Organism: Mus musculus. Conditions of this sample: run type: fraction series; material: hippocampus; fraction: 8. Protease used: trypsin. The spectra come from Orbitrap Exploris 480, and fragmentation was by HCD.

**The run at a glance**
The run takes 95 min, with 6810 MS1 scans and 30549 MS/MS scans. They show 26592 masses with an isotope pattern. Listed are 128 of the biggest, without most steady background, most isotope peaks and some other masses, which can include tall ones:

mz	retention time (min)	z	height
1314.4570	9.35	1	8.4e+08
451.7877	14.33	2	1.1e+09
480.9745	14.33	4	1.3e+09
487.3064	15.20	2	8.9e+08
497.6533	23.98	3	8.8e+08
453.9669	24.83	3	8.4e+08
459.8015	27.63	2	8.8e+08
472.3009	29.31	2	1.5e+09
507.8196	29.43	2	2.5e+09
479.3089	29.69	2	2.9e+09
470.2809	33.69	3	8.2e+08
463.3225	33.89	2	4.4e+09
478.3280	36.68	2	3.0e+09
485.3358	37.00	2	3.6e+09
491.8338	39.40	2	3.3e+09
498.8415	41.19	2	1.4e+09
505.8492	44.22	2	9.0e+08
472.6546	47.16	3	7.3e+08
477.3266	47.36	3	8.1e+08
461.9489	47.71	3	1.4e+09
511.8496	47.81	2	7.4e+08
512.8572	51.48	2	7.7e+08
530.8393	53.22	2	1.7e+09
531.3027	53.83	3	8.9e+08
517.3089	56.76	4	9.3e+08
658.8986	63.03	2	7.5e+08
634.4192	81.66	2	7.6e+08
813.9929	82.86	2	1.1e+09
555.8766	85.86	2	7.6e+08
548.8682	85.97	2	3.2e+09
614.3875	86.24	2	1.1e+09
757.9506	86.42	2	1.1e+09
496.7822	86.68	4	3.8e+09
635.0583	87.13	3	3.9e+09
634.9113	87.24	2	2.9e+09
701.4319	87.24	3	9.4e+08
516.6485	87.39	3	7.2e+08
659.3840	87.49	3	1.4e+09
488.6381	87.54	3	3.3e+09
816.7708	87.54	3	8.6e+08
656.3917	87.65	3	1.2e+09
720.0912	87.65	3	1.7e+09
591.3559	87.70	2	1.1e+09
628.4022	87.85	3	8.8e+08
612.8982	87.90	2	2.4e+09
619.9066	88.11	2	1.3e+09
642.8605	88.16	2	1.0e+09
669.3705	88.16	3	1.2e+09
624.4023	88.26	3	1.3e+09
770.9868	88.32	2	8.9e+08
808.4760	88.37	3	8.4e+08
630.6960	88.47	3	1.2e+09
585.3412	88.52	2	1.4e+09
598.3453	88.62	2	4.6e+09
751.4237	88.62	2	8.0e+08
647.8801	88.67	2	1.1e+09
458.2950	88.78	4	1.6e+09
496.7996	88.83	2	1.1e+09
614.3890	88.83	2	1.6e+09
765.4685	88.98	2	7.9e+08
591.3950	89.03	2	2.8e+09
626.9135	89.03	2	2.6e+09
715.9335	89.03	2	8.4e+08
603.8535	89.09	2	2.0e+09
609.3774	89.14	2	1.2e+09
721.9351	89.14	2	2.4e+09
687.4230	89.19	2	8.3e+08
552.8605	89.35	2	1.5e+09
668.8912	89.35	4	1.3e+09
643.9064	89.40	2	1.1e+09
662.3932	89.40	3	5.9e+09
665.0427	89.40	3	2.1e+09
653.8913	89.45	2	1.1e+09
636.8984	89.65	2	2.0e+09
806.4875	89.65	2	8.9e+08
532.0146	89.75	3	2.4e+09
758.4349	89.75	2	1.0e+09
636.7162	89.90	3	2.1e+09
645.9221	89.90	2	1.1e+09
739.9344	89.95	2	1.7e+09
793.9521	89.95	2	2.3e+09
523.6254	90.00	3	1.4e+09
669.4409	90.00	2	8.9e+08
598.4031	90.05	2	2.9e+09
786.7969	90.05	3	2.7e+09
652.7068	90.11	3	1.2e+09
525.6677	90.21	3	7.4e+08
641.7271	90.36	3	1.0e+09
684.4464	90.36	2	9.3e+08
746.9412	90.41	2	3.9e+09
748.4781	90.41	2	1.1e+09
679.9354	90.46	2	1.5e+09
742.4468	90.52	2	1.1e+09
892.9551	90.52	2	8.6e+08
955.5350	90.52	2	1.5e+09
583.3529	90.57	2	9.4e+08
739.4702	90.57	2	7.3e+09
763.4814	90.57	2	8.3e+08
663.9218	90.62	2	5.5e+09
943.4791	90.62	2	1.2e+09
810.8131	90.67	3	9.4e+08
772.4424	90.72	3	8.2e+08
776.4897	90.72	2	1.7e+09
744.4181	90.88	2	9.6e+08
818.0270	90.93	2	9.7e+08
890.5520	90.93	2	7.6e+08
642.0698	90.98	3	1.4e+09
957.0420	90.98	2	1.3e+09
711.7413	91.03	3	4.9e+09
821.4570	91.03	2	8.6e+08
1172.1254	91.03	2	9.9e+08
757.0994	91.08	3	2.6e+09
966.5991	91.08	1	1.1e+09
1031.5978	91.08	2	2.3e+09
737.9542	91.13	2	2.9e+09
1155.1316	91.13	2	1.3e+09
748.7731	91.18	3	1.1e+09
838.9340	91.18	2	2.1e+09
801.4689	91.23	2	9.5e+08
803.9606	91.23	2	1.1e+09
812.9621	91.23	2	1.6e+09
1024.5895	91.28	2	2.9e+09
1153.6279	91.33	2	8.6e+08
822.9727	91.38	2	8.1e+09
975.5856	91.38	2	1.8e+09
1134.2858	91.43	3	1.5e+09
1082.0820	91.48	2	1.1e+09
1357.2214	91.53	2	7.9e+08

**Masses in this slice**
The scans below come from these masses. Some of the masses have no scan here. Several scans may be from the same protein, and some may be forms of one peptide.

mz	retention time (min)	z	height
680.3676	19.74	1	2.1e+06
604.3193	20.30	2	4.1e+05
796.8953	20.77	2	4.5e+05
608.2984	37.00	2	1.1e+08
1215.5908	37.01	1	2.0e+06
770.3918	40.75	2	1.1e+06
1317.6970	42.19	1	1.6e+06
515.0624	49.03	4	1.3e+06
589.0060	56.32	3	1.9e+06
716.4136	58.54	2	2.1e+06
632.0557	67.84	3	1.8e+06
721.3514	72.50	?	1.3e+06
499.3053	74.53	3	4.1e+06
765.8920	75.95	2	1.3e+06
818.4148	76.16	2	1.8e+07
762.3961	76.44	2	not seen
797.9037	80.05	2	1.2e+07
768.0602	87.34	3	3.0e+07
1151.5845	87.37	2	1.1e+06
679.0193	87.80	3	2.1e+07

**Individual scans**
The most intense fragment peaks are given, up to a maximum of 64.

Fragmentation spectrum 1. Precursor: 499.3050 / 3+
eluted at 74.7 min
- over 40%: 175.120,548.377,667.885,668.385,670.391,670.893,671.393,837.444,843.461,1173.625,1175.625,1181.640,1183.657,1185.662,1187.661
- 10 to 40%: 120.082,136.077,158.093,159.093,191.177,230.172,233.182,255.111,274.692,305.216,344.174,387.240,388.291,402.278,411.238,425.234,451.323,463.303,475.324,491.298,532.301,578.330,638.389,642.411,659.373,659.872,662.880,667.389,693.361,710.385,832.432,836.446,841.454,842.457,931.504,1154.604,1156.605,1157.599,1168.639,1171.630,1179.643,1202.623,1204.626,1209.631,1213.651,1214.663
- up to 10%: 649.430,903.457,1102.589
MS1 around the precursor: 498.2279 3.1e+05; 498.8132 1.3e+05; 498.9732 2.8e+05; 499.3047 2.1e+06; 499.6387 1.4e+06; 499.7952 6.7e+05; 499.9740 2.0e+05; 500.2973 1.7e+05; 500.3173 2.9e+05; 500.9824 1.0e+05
Explained peaks: y1 +K(tmtpro) at 451.32, y2 +P at 548.38, y2++ at 274.69, y4++ +RV at 402.28, b1 +(tmtpro)-W at 491.30, b2 +S at 578.33, b3 +D at 693.36, b4++ +R at 425.23, b4-NH3 at 832.43, b5-NH3 at 931.50, a1 at 463.30, W immonium at 159.09, tag ion at 305.22
Putative IDs:
  (tmtpro)-WSDRVPK(tmtpro) | secure
Protein: Seizure 6-like protein 2 (Sez6l2, Q4V9Z5)

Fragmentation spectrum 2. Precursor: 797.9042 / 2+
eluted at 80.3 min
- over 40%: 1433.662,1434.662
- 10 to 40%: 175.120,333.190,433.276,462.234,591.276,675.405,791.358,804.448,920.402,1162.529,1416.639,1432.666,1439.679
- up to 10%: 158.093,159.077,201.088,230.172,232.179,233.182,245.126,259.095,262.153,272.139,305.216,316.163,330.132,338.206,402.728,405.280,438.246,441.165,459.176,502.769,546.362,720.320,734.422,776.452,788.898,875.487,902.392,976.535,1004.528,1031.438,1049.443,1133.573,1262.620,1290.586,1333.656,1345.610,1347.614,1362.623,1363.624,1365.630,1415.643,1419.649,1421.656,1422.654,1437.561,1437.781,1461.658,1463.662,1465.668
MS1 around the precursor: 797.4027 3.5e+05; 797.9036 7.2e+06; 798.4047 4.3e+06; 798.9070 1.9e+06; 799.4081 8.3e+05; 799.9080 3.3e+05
Explained peaks: y1 +R at 175.12, y2 +S at 262.15, y3 +A at 333.19, y4 +E at 462.23, y5 +E at 591.28, y6 +E at 720.32, y7 +A at 791.36, y8 +E at 920.40, y9 +E at 1049.44, y10 +L at 1162.53, b1 +(tmtpro)-Q at 433.28, b2 +L at 546.36, b3 +E at 675.41, b4 +E at 804.45, b5 +A at 875.49, b6 +E at 1004.53, b7 +E at 1133.57, b8 +E at 1262.62, b9 +A at 1333.66, y1-NH3 at 158.09, y2-NH3 at 245.13, y3-NH3 at 316.16, y8-H2O at 902.39, y9-H2O at 1031.44, a1 at 405.28, a4 at 776.45, a6 at 976.54, precursor-H2O++ at 788.90, internal EEA at 330.13, internal EEAE at 459.18, tag ion at 305.22
Putative IDs:
  (tmtpro)-QLEEAEEEASR | secure
Protein: Myosin-14 (Myh14, Q6URW6)

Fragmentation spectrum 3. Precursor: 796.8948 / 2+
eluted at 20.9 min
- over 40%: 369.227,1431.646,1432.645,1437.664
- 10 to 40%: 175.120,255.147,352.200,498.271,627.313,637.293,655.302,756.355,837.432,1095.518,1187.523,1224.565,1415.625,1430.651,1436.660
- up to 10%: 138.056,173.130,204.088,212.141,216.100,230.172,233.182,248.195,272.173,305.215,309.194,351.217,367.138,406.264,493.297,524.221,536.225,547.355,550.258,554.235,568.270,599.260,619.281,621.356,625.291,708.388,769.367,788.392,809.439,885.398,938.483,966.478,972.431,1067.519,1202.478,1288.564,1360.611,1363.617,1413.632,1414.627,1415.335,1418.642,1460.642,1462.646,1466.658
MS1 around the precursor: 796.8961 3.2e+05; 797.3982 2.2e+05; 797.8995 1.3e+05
Explained peaks: y1 +R at 175.12, y2 +P at 272.17, y3 +P at 369.23, y4 +E at 498.27, y5 +E at 627.31, y6 +E at 756.36, y7 +E at 885.40, y8 +S at 972.43, y10 +SQ at 1187.52, b1 +(tmtpro)-T at 406.26, b2 +S at 493.30, b3 +Q at 621.36, b4 +S at 708.39, b5 +E at 837.43, b6 +E at 966.48, b7 +E at 1095.52, b8 +E at 1224.57, y2-NH3 at 255.15, y3-H2O at 351.22, y3-NH3 at 352.20, a5 at 809.44, a6 at 938.48, a7 at 1067.52, internal SQ at 216.10, tag ion at 305.22
Putative IDs:
  (tmtpro)-TSQSEEEEPPR | secure
Protein: [F-actin]-monooxygenase MICAL3 (Mical3, Q8CJ19)

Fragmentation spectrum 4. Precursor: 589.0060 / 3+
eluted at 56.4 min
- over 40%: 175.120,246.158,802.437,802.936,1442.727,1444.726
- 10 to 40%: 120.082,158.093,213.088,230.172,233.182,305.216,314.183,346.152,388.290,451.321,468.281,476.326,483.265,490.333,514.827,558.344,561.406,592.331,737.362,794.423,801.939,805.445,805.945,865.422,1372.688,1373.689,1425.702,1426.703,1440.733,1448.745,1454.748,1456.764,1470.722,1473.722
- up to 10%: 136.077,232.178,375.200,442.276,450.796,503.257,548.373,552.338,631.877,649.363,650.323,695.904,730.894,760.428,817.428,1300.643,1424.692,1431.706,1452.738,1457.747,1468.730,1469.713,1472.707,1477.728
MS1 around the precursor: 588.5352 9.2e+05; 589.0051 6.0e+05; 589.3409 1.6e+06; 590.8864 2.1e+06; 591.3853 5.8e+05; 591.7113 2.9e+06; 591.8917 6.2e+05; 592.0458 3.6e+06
Explained peaks: y1 +R at 175.12, y2 +A at 246.16, y3 +E at 375.20, y4 +Q at 503.26, y5 +F at 650.32, y6 +S at 737.36, y7 +Q at 865.42, y8++ +K(tmtpro) at 649.36, b1 +(tmtpro)-Y at 468.28, b2++ +K(tmtpro) at 450.80, b3++ +Q at 514.83, b4++ +S at 558.34, b5++ +F at 631.88, b6++ +Q at 695.90, b7++ +E at 760.43, y1-NH3 at 158.09, F immonium at 120.08, Y immonium at 136.08, tag ion at 305.22
Putative IDs:
  (tmtpro)-YK(tmtpro)QSFQEAR | secure
Protein: Nuclear distribution protein nudE-like 1 (Ndel1, Q9ERR1)

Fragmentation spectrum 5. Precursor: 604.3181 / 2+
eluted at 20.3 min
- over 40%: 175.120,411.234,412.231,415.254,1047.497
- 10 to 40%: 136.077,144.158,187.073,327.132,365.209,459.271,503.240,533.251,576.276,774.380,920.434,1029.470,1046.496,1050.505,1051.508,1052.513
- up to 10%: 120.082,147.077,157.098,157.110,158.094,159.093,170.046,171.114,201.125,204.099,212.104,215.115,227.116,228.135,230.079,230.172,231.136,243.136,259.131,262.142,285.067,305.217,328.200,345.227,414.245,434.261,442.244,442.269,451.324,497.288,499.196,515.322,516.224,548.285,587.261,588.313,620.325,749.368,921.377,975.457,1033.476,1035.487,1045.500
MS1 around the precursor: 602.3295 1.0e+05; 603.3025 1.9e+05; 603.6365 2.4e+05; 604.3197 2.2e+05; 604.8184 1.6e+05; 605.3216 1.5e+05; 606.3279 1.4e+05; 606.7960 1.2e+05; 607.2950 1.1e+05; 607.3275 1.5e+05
Explained peaks: y1 +R at 175.12, y3 +GL at 345.23, y4 +N at 459.27, y5 +E at 588.31, y7 +GE at 774.38, b1 +(tmtpro)-E at 434.26, b3 +GE at 620.33, b4 +E at 749.37, b6 +NG at 920.43, y1-H2O at 157.11, y1-NH3 at 158.09, y3-NH3 at 328.20, y4-NH3 at 442.24, tag ion at 305.22
Putative IDs:
  (tmtpro)-EGEENGLR | secure
Protein: R3H domain-containing protein 2 (R3hdm2, Q80TM6)

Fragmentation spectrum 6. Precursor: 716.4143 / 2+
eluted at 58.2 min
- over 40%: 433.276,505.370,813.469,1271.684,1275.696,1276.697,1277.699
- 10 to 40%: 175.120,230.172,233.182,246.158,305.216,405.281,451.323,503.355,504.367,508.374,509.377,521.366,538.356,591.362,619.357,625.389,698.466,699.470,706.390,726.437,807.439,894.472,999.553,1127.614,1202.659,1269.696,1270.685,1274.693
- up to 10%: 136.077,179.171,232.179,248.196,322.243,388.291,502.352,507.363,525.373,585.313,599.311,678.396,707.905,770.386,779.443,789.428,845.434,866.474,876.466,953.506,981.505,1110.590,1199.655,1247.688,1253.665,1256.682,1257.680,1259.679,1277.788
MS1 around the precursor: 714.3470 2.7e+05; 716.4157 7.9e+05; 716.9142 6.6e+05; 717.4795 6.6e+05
Explained peaks: y1 +K(tmtpro) at 451.32, y2 +S at 538.36, y3 +S at 625.39, y4 +T at 726.44, y5 +S at 813.47, y6 +W at 999.55, b1 +(tmtpro)-Q at 433.28, b2 +W at 619.36, b3 +S at 706.39, b4 +T at 807.44, b5 +S at 894.47, b6 +S at 981.51, b4-H2O at 789.43, b5-H2O at 876.47, a1 at 405.28, a2 at 591.36, a3 at 678.40, a4 at 779.44, a5 at 866.47, a6 at 953.51, precursor-NH3++ at 707.91, tag ion at 305.22
Putative IDs:
  (tmtpro)-QWSTSSK(tmtpro) | secure
Protein: Membrane-associated phosphatidylinositol transfer protein 2 (Pitpnm2, Q6ZPQ6)

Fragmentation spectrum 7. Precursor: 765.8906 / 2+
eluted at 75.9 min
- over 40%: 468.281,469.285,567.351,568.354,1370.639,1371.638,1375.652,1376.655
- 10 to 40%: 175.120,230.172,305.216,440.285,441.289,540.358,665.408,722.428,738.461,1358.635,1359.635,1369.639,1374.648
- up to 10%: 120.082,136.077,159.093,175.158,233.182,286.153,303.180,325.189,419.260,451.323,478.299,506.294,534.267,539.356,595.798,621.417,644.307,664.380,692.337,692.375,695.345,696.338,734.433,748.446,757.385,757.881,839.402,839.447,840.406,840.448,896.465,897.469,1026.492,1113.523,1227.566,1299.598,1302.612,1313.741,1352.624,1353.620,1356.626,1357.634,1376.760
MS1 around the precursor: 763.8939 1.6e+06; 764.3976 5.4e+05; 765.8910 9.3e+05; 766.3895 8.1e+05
Explained peaks: y1 +R at 175.12, y2 +Q at 303.18, y5 +SGS at 534.27, y7 +GT at 692.34, y8 +F at 839.40, b1 +(tmtpro)-N at 419.26, b2 +S at 506.29, b3 +W at 692.38, b4 +F at 839.45, b5 +G at 896.47, y2-NH3 at 286.15, a2 at 478.30, a3 at 664.38, F immonium at 120.08, W immonium at 159.09, tag ion at 305.22
Putative IDs:
  (tmtpro)-NSWFGTSGSQR | probable
Protein: Serine protease HTRA2, mitochondrial (Htra2, Q9JIY5)

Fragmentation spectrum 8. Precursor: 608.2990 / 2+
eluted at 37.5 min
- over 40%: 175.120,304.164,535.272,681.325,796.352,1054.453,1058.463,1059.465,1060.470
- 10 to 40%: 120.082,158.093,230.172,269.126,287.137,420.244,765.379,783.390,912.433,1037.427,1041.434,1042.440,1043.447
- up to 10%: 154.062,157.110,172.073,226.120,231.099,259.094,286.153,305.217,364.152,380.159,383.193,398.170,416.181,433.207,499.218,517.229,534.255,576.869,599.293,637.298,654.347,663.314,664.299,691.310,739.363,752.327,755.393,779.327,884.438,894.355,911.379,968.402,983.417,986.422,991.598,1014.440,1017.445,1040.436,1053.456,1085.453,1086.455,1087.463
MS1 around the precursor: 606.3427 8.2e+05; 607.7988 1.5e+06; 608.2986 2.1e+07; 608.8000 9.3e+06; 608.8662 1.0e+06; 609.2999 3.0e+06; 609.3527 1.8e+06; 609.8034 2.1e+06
Explained peaks: y1 +R at 175.12, y2 +E at 304.16, y3 +E at 433.21, y4 +T at 534.26, y5 +F at 681.33, y6 +D at 796.35, b1 +(tmtpro)-D at 420.24, b2 +D at 535.27, b4 +FT at 783.39, b5 +E at 912.43, y1-H2O at 157.11, y1-NH3 at 158.09, y2-H2O at 286.15, y2-NH3 at 287.14, y3-NH3 at 416.18, y4-NH3 at 517.23, y5-H2O at 663.31, y5-NH3 at 664.30, y6-NH3 at 779.33, b4-H2O at 765.38, a3 at 654.35, a4 at 755.39, a5 at 884.44, precursor-H2O++ at 599.29, internal TE at 231.10, internal EE at 259.09, internal DFT at 364.15, F immonium at 120.08, tag ion at 305.22
Putative IDs:
  (tmtpro)-DDFTEER | secure
Protein: Succinate dehydrogenase [ubiquinone] iron-sulfur subunit, mitochondrial (Sdhb, Q9CQA3)

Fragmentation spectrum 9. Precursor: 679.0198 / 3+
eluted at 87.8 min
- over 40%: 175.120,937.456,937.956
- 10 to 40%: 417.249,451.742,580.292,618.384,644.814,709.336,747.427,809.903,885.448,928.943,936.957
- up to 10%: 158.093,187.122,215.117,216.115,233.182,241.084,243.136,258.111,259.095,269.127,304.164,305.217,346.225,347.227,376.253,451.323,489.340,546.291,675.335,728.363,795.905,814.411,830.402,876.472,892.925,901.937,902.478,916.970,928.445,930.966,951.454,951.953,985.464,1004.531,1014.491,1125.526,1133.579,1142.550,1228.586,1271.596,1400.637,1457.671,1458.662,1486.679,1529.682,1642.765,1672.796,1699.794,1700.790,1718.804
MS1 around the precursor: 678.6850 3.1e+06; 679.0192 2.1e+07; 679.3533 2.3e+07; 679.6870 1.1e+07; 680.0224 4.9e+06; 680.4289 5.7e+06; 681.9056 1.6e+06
Explained peaks: y1 +R at 175.12, y2 +E at 304.16, y3 +L at 417.25, y4 +E at 546.29, y5 +E at 675.34, y7 +AR at 902.48, y7++ at 451.74, y9++ +QE at 580.29, y10++ +E at 644.81, y11++ +E at 709.34, y13++ +LE at 830.40, b1 +(tmtpro)-A at 376.25, b2 +L at 489.34, b3 +E at 618.38, b4 +E at 747.43, b5 +E at 876.47, b6 +Q at 1004.53, b7 +E at 1133.58, b11++ at 809.90, b13++ +LE at 930.97, y1-NH3 at 158.09, y6-NH3 at 814.41, y7-NH3 at 885.45, y8-NH3 at 1014.49, y9-NH3 at 1142.55, y10-NH3 at 1271.60, y11-NH3 at 1400.64, y12-NH3 at 1529.68, y13-NH3 at 1642.77, internal EE-H2O at 241.08, internal LE at 243.14, internal EQ at 258.11, internal EE at 259.10, tag ion at 305.22
Putative IDs:
  (tmtpro)-ALEEEQEAREELER | secure
Protein: Myosin-14 (Myh14, Q6URW6)

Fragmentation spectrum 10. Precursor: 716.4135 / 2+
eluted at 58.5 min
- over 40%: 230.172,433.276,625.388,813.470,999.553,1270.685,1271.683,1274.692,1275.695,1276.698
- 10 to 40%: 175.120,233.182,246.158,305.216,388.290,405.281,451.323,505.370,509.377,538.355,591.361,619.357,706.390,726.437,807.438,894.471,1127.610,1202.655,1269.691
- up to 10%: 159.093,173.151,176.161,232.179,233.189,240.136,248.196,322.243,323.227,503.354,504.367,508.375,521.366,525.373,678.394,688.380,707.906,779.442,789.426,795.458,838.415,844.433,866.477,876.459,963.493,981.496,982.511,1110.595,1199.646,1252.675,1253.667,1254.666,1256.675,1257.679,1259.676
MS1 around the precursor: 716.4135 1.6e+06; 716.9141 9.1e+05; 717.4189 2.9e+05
Same precursor as scan 6 and at about the same time. Recurring here: scan 6's b5, b6, y1, y2, y3, y4, y5 and y6.
Explained peaks: y1 +K(tmtpro) at 451.32, y2 +S at 538.36, y3 +S at 625.39, y4 +T at 726.44, y5 +S at 813.47, y6 +W at 999.55, b1 +(tmtpro)-Q at 433.28, b2 +W at 619.36, b3 +S at 706.39, b4 +T at 807.44, b5 +S at 894.47, b6 +S at 981.50, y5-H2O at 795.46, b3-H2O at 688.38, b4-H2O at 789.43, b5-H2O at 876.46, b6-H2O at 963.49, a1 at 405.28, a2 at 591.36, a3 at 678.39, a4 at 779.44, a5 at 866.48, precursor-NH3++ at 707.91, W immonium at 159.09, tag ion at 305.22
Putative IDs:
  (tmtpro)-QWSTSSK(tmtpro) | secure
Protein: Membrane-associated phosphatidylinositol transfer protein 2 (Pitpnm2, Q6ZPQ6)

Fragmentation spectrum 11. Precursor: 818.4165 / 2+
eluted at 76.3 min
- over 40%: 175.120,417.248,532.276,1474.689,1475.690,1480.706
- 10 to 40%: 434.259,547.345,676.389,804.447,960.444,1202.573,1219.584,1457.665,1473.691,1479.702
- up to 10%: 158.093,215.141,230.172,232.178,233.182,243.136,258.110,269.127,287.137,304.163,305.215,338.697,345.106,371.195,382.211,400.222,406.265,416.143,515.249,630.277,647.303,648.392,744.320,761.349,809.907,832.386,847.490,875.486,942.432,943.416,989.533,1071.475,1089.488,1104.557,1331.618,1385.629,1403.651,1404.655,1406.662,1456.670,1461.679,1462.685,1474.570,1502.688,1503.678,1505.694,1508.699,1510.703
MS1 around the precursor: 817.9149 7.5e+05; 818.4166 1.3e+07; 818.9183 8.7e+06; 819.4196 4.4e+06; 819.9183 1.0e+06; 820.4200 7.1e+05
Explained peaks: y1 +R at 175.12, y2 +E at 304.16, y3 +L at 417.25, y4 +D at 532.28, y5 +D at 647.30, y6 +N at 761.35, y7 +A at 832.39, y8 +Q at 960.44, y9 +E at 1089.49, y10 +L at 1202.57, b1 +(tmtpro)-E at 434.26, b2 +L at 547.35, b3 +E at 676.39, b4 +Q at 804.45, b5 +A at 875.49, b6 +N at 989.53, b7 +D at 1104.56, b8 +D at 1219.58, y1-NH3 at 158.09, y2-NH3 at 287.14, y3-NH3 at 400.22, y4-NH3 at 515.25, y5-NH3 at 630.28, y6-NH3 at 744.32, y8-H2O at 942.43, y8-NH3 at 943.42, y9-H2O at 1071.48, a1 at 406.27, a3 at 648.39, a5 at 847.49, precursor-NH3++ at 809.91, internal LE-CO at 215.14, internal LE at 243.14, internal EQ at 258.11, internal NDD at 345.11, internal LEQ at 371.20, internal ANDD at 416.14, tag ion at 305.22
Putative IDs:
  (tmtpro)-ELEQANDDLER | secure
Protein: Nuclear distribution protein nudE-like 1 (Ndel1, Q9ERR1) (or a close relative)

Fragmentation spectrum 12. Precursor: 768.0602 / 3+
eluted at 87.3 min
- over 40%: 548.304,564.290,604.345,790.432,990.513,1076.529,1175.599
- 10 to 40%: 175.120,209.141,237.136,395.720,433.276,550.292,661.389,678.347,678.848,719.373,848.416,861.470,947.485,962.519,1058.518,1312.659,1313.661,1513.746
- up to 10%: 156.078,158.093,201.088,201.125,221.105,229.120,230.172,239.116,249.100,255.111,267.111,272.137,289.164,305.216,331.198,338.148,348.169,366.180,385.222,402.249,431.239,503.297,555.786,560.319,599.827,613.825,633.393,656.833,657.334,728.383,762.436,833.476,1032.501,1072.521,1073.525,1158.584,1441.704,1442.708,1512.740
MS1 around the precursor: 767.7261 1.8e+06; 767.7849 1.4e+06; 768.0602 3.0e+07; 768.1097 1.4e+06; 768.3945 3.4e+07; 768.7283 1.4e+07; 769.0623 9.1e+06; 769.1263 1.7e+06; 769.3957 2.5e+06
Explained peaks: y1 +R at 175.12, y2 +N at 289.16, y3 +L at 402.25, y4 +T at 503.30, y5 +T at 604.35, y6 +D at 719.37, y7 +E at 848.42, y8 +V at 947.49, y9 +E at 1076.53, y10 +V at 1175.60, y11 +H at 1312.66, y11++ at 656.83, y12 +E at 1441.70, y13 +A at 1512.74, b1 +(tmtpro)-Q at 433.28, b2 +D at 548.30, b3 +L at 661.39, b4 +E at 790.43, b5 +A at 861.47, b6 +E at 990.51, b7++ +H at 564.29, b8++ +V at 613.83, b9++ +E at 678.35, y1-NH3 at 158.09, y2-NH3 at 272.14, y3-NH3 at 385.22, y9-H2O at 1058.52, a3 at 633.39, a4 at 762.44, a5 at 833.48, a6 at 962.52, internal EA at 201.09, internal DL-CO at 201.13, internal HV-CO at 209.14, internal DL at 229.12, internal HV at 237.14, internal EH-CO at 239.12, internal EH-H2O at 249.10, internal EH at 267.11, internal AEH at 338.15, internal EHV-H2O at 348.17, internal EHV at 366.18, tag ion at 305.22, y11++ isotope at 657.33, b9++ isotope at 678.85, y11 isotope at 1313.66, y12 isotope at 1442.71
Putative IDs:
  (tmtpro)-QDLEAEHVEVEDTTLNR | secure
Protein: BolA-like protein 2 (Bola2, Q8BGS2)

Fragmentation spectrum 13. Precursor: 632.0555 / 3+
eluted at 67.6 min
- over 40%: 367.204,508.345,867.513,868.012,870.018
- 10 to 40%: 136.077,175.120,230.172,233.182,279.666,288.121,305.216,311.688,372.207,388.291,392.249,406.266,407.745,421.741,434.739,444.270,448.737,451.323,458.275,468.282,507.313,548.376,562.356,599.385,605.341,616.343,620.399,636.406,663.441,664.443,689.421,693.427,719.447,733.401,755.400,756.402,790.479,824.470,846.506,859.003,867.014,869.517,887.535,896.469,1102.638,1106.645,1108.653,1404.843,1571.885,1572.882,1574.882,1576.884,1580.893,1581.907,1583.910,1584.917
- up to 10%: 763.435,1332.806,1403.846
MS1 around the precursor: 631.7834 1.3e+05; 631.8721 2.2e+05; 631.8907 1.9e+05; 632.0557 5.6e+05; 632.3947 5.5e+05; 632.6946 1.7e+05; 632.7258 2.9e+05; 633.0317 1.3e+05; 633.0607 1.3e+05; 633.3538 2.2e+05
Explained peaks: y1 +R at 175.12, y4 +PVS at 458.28, y10 at 1332.81, y11 +A at 1403.85, b1 +(tmtpro)-S at 392.25, b3 +VA at 562.36, b6 +GGS at 763.44, tag ion at 305.22
Putative IDs:
  (tmtpro)-SVAGGSLQK(tmtpro)PVSR | probable
Protein: Proline rich 36 (Prr36, E9PV26)

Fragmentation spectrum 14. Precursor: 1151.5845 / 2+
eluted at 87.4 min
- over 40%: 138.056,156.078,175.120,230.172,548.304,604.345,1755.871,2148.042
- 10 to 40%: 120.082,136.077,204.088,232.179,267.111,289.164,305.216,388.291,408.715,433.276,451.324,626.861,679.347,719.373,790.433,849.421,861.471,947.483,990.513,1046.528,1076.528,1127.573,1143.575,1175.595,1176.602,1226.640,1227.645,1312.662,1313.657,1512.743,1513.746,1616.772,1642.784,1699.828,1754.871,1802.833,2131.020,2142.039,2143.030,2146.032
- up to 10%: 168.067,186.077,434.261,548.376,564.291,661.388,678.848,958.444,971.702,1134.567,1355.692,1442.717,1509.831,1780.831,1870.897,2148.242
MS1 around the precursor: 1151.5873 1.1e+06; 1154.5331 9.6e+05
Same neutral mass as scan 12, in a different charge state and at about the same time. Recurring here: scan 12's y2, y5, y6, y8, y9, y10, y11 and y13.
Explained peaks: y1 +R at 175.12, y2 +N at 289.16, y5 +TTL at 604.35, y6 +D at 719.37, y8 +VE at 947.48, y9 +E at 1076.53, y10 +V at 1175.60, y11 +H at 1312.66, y13 +AE at 1512.74, y15 +LE at 1754.87, b1 +(tmtpro)-Q at 433.28, b2 +D at 548.30, b3 +L at 661.39, b4 +E at 790.43, b5 +A at 861.47, b6 +E at 990.51, b7 +H at 1127.57, b8 +V at 1226.64, b9 +E at 1355.69, tag ion at 305.22, b8 isotope at 1227.65, y11 isotope at 1313.66, y13 isotope at 1513.75
Putative IDs:
  (tmtpro)-QDLEAEHVEVEDTTLNR | secure
Protein: BolA-like protein 2 (Bola2, Q8BGS2)

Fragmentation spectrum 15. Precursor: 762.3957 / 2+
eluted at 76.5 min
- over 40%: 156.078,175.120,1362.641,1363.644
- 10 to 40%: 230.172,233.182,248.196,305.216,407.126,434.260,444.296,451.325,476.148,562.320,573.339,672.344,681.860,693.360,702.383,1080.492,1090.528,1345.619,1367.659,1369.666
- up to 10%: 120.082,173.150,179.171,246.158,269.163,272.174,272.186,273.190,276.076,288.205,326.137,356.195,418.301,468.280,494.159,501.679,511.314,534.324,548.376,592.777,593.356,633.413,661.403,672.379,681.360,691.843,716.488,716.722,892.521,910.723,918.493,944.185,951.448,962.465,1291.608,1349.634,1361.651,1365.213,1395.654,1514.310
Explained peaks: y1 +R at 175.12, y2 +A at 246.16, y4 +VV at 444.30, y5 +E at 573.34, y6 +E at 702.38, y8 +ME at 962.47, y9 +Q at 1090.53, b1 +(tmtpro)-E at 434.26, b2 +Q at 562.32, b3 +M at 693.36, b5 +EE at 951.45, b6 +E at 1080.49, a2 at 534.32, tag ion at 305.22
Putative IDs:
  (tmtpro)-EQMEEEVVAR | secure
Protein: Myosin-14 (Myh14, Q6URW6)

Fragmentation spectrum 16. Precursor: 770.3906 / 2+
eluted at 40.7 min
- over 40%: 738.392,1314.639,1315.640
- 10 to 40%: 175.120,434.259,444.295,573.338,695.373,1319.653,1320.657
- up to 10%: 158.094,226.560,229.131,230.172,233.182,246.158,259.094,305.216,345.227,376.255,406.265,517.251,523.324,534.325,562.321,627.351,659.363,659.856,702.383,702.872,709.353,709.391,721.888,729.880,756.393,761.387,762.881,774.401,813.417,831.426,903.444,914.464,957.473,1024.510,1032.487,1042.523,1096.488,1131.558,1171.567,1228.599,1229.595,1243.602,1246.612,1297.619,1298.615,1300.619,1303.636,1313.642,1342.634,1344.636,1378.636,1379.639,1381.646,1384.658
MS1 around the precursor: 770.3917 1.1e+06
Against scan 15, this peptide measures about 15.99 Da heavier. Recurring here: scan 15's b1, b2, y1, y2, y4, y5 and y6. Moved by the same mass: that scan's b3 to 709.35, b6 to 1096.49.
Explained peaks: y1 +R at 175.12, y2 +A at 246.16, y3 +V at 345.23, y4 +V at 444.30, y5 +E at 573.34, y6 +E at 702.38, y7 +E at 831.43, b1 +(tmtpro)-E at 434.26, b2 +Q at 562.32, b3 +M(ox) at 709.35, b6 +EEE at 1096.49, y1-NH3 at 158.09, y2-NH3 at 229.13, y7-H2O at 813.42, y8-CH4SO at 914.46, y9-CH4SO at 1042.52, b4-CH4SO at 774.40, b5-CH4SO at 903.44, b6-CH4SO at 1032.49, b7-CH4SO at 1131.56, a1 at 406.27, a2 at 534.33, precursor-CH4SO++ at 738.39, precursor-H2O++ at 761.39, tag ion at 305.22
Putative IDs:
  (tmtpro)-EQM(ox)EEEVVAR | secure
Protein: Myosin-14 (Myh14, Q6URW6)

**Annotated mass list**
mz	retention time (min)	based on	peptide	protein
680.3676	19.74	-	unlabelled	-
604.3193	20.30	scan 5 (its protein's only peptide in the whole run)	(tmtpro)-EGEENGLR	R3hdm2 (rests on one peptide)
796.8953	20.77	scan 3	(tmtpro)-TSQSEEEEPPR	Mical3
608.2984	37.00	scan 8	(tmtpro)-DDFTEER	Sdhb
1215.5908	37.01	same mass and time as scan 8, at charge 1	(tmtpro)-DDFTEER	Sdhb
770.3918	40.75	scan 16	(tmtpro)-EQM(ox)EEEVVAR	Myh14
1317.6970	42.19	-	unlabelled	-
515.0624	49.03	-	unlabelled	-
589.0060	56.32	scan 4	(tmtpro)-YK(tmtpro)QSFQEAR	Ndel1
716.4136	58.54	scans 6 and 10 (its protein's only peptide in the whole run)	(tmtpro)-QWSTSSK(tmtpro)	Pitpnm2 (rests on one peptide)
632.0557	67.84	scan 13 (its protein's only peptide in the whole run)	(tmtpro)-SVAGGSLQK(tmtpro)PVSR	Prr36 (rests on one peptide)
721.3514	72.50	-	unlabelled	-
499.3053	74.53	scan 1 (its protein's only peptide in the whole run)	(tmtpro)-WSDRVPK(tmtpro)	Sez6l2 (rests on one peptide)
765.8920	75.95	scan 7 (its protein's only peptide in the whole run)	(tmtpro)-NSWFGTSGSQR	Htra2 (rests on one peptide)
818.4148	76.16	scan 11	(tmtpro)-ELEQANDDLER	Ndel1 (or a close relative)
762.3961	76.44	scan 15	(tmtpro)-EQMEEEVVAR	Myh14
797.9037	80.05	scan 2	(tmtpro)-QLEEAEEEASR	Myh14
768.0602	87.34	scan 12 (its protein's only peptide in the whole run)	(tmtpro)-QDLEAEHVEVEDTTLNR	Bola2 (rests on one peptide)
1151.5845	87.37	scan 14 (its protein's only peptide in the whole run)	(tmtpro)-QDLEAEHVEVEDTTLNR	Bola2 (rests on one peptide)
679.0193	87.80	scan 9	(tmtpro)-ALEEEQEAREELER	Myh14

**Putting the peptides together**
- Scans 2, 9, 15 and 16: 3 peptides of Myosin-14 (Myh14, Q6URW6). These scans cover residues 1371-1380, 1512-1525 and 1906-1916 of its 2000 residues.
- Scans 4 and 11: 2 peptides of Nuclear distribution protein nudE-like 1 (Ndel1, Q9ERR1). These scans cover residues 26-34 and 117-127 of its 345 residues. 1 of the peptides could also come from a close relative.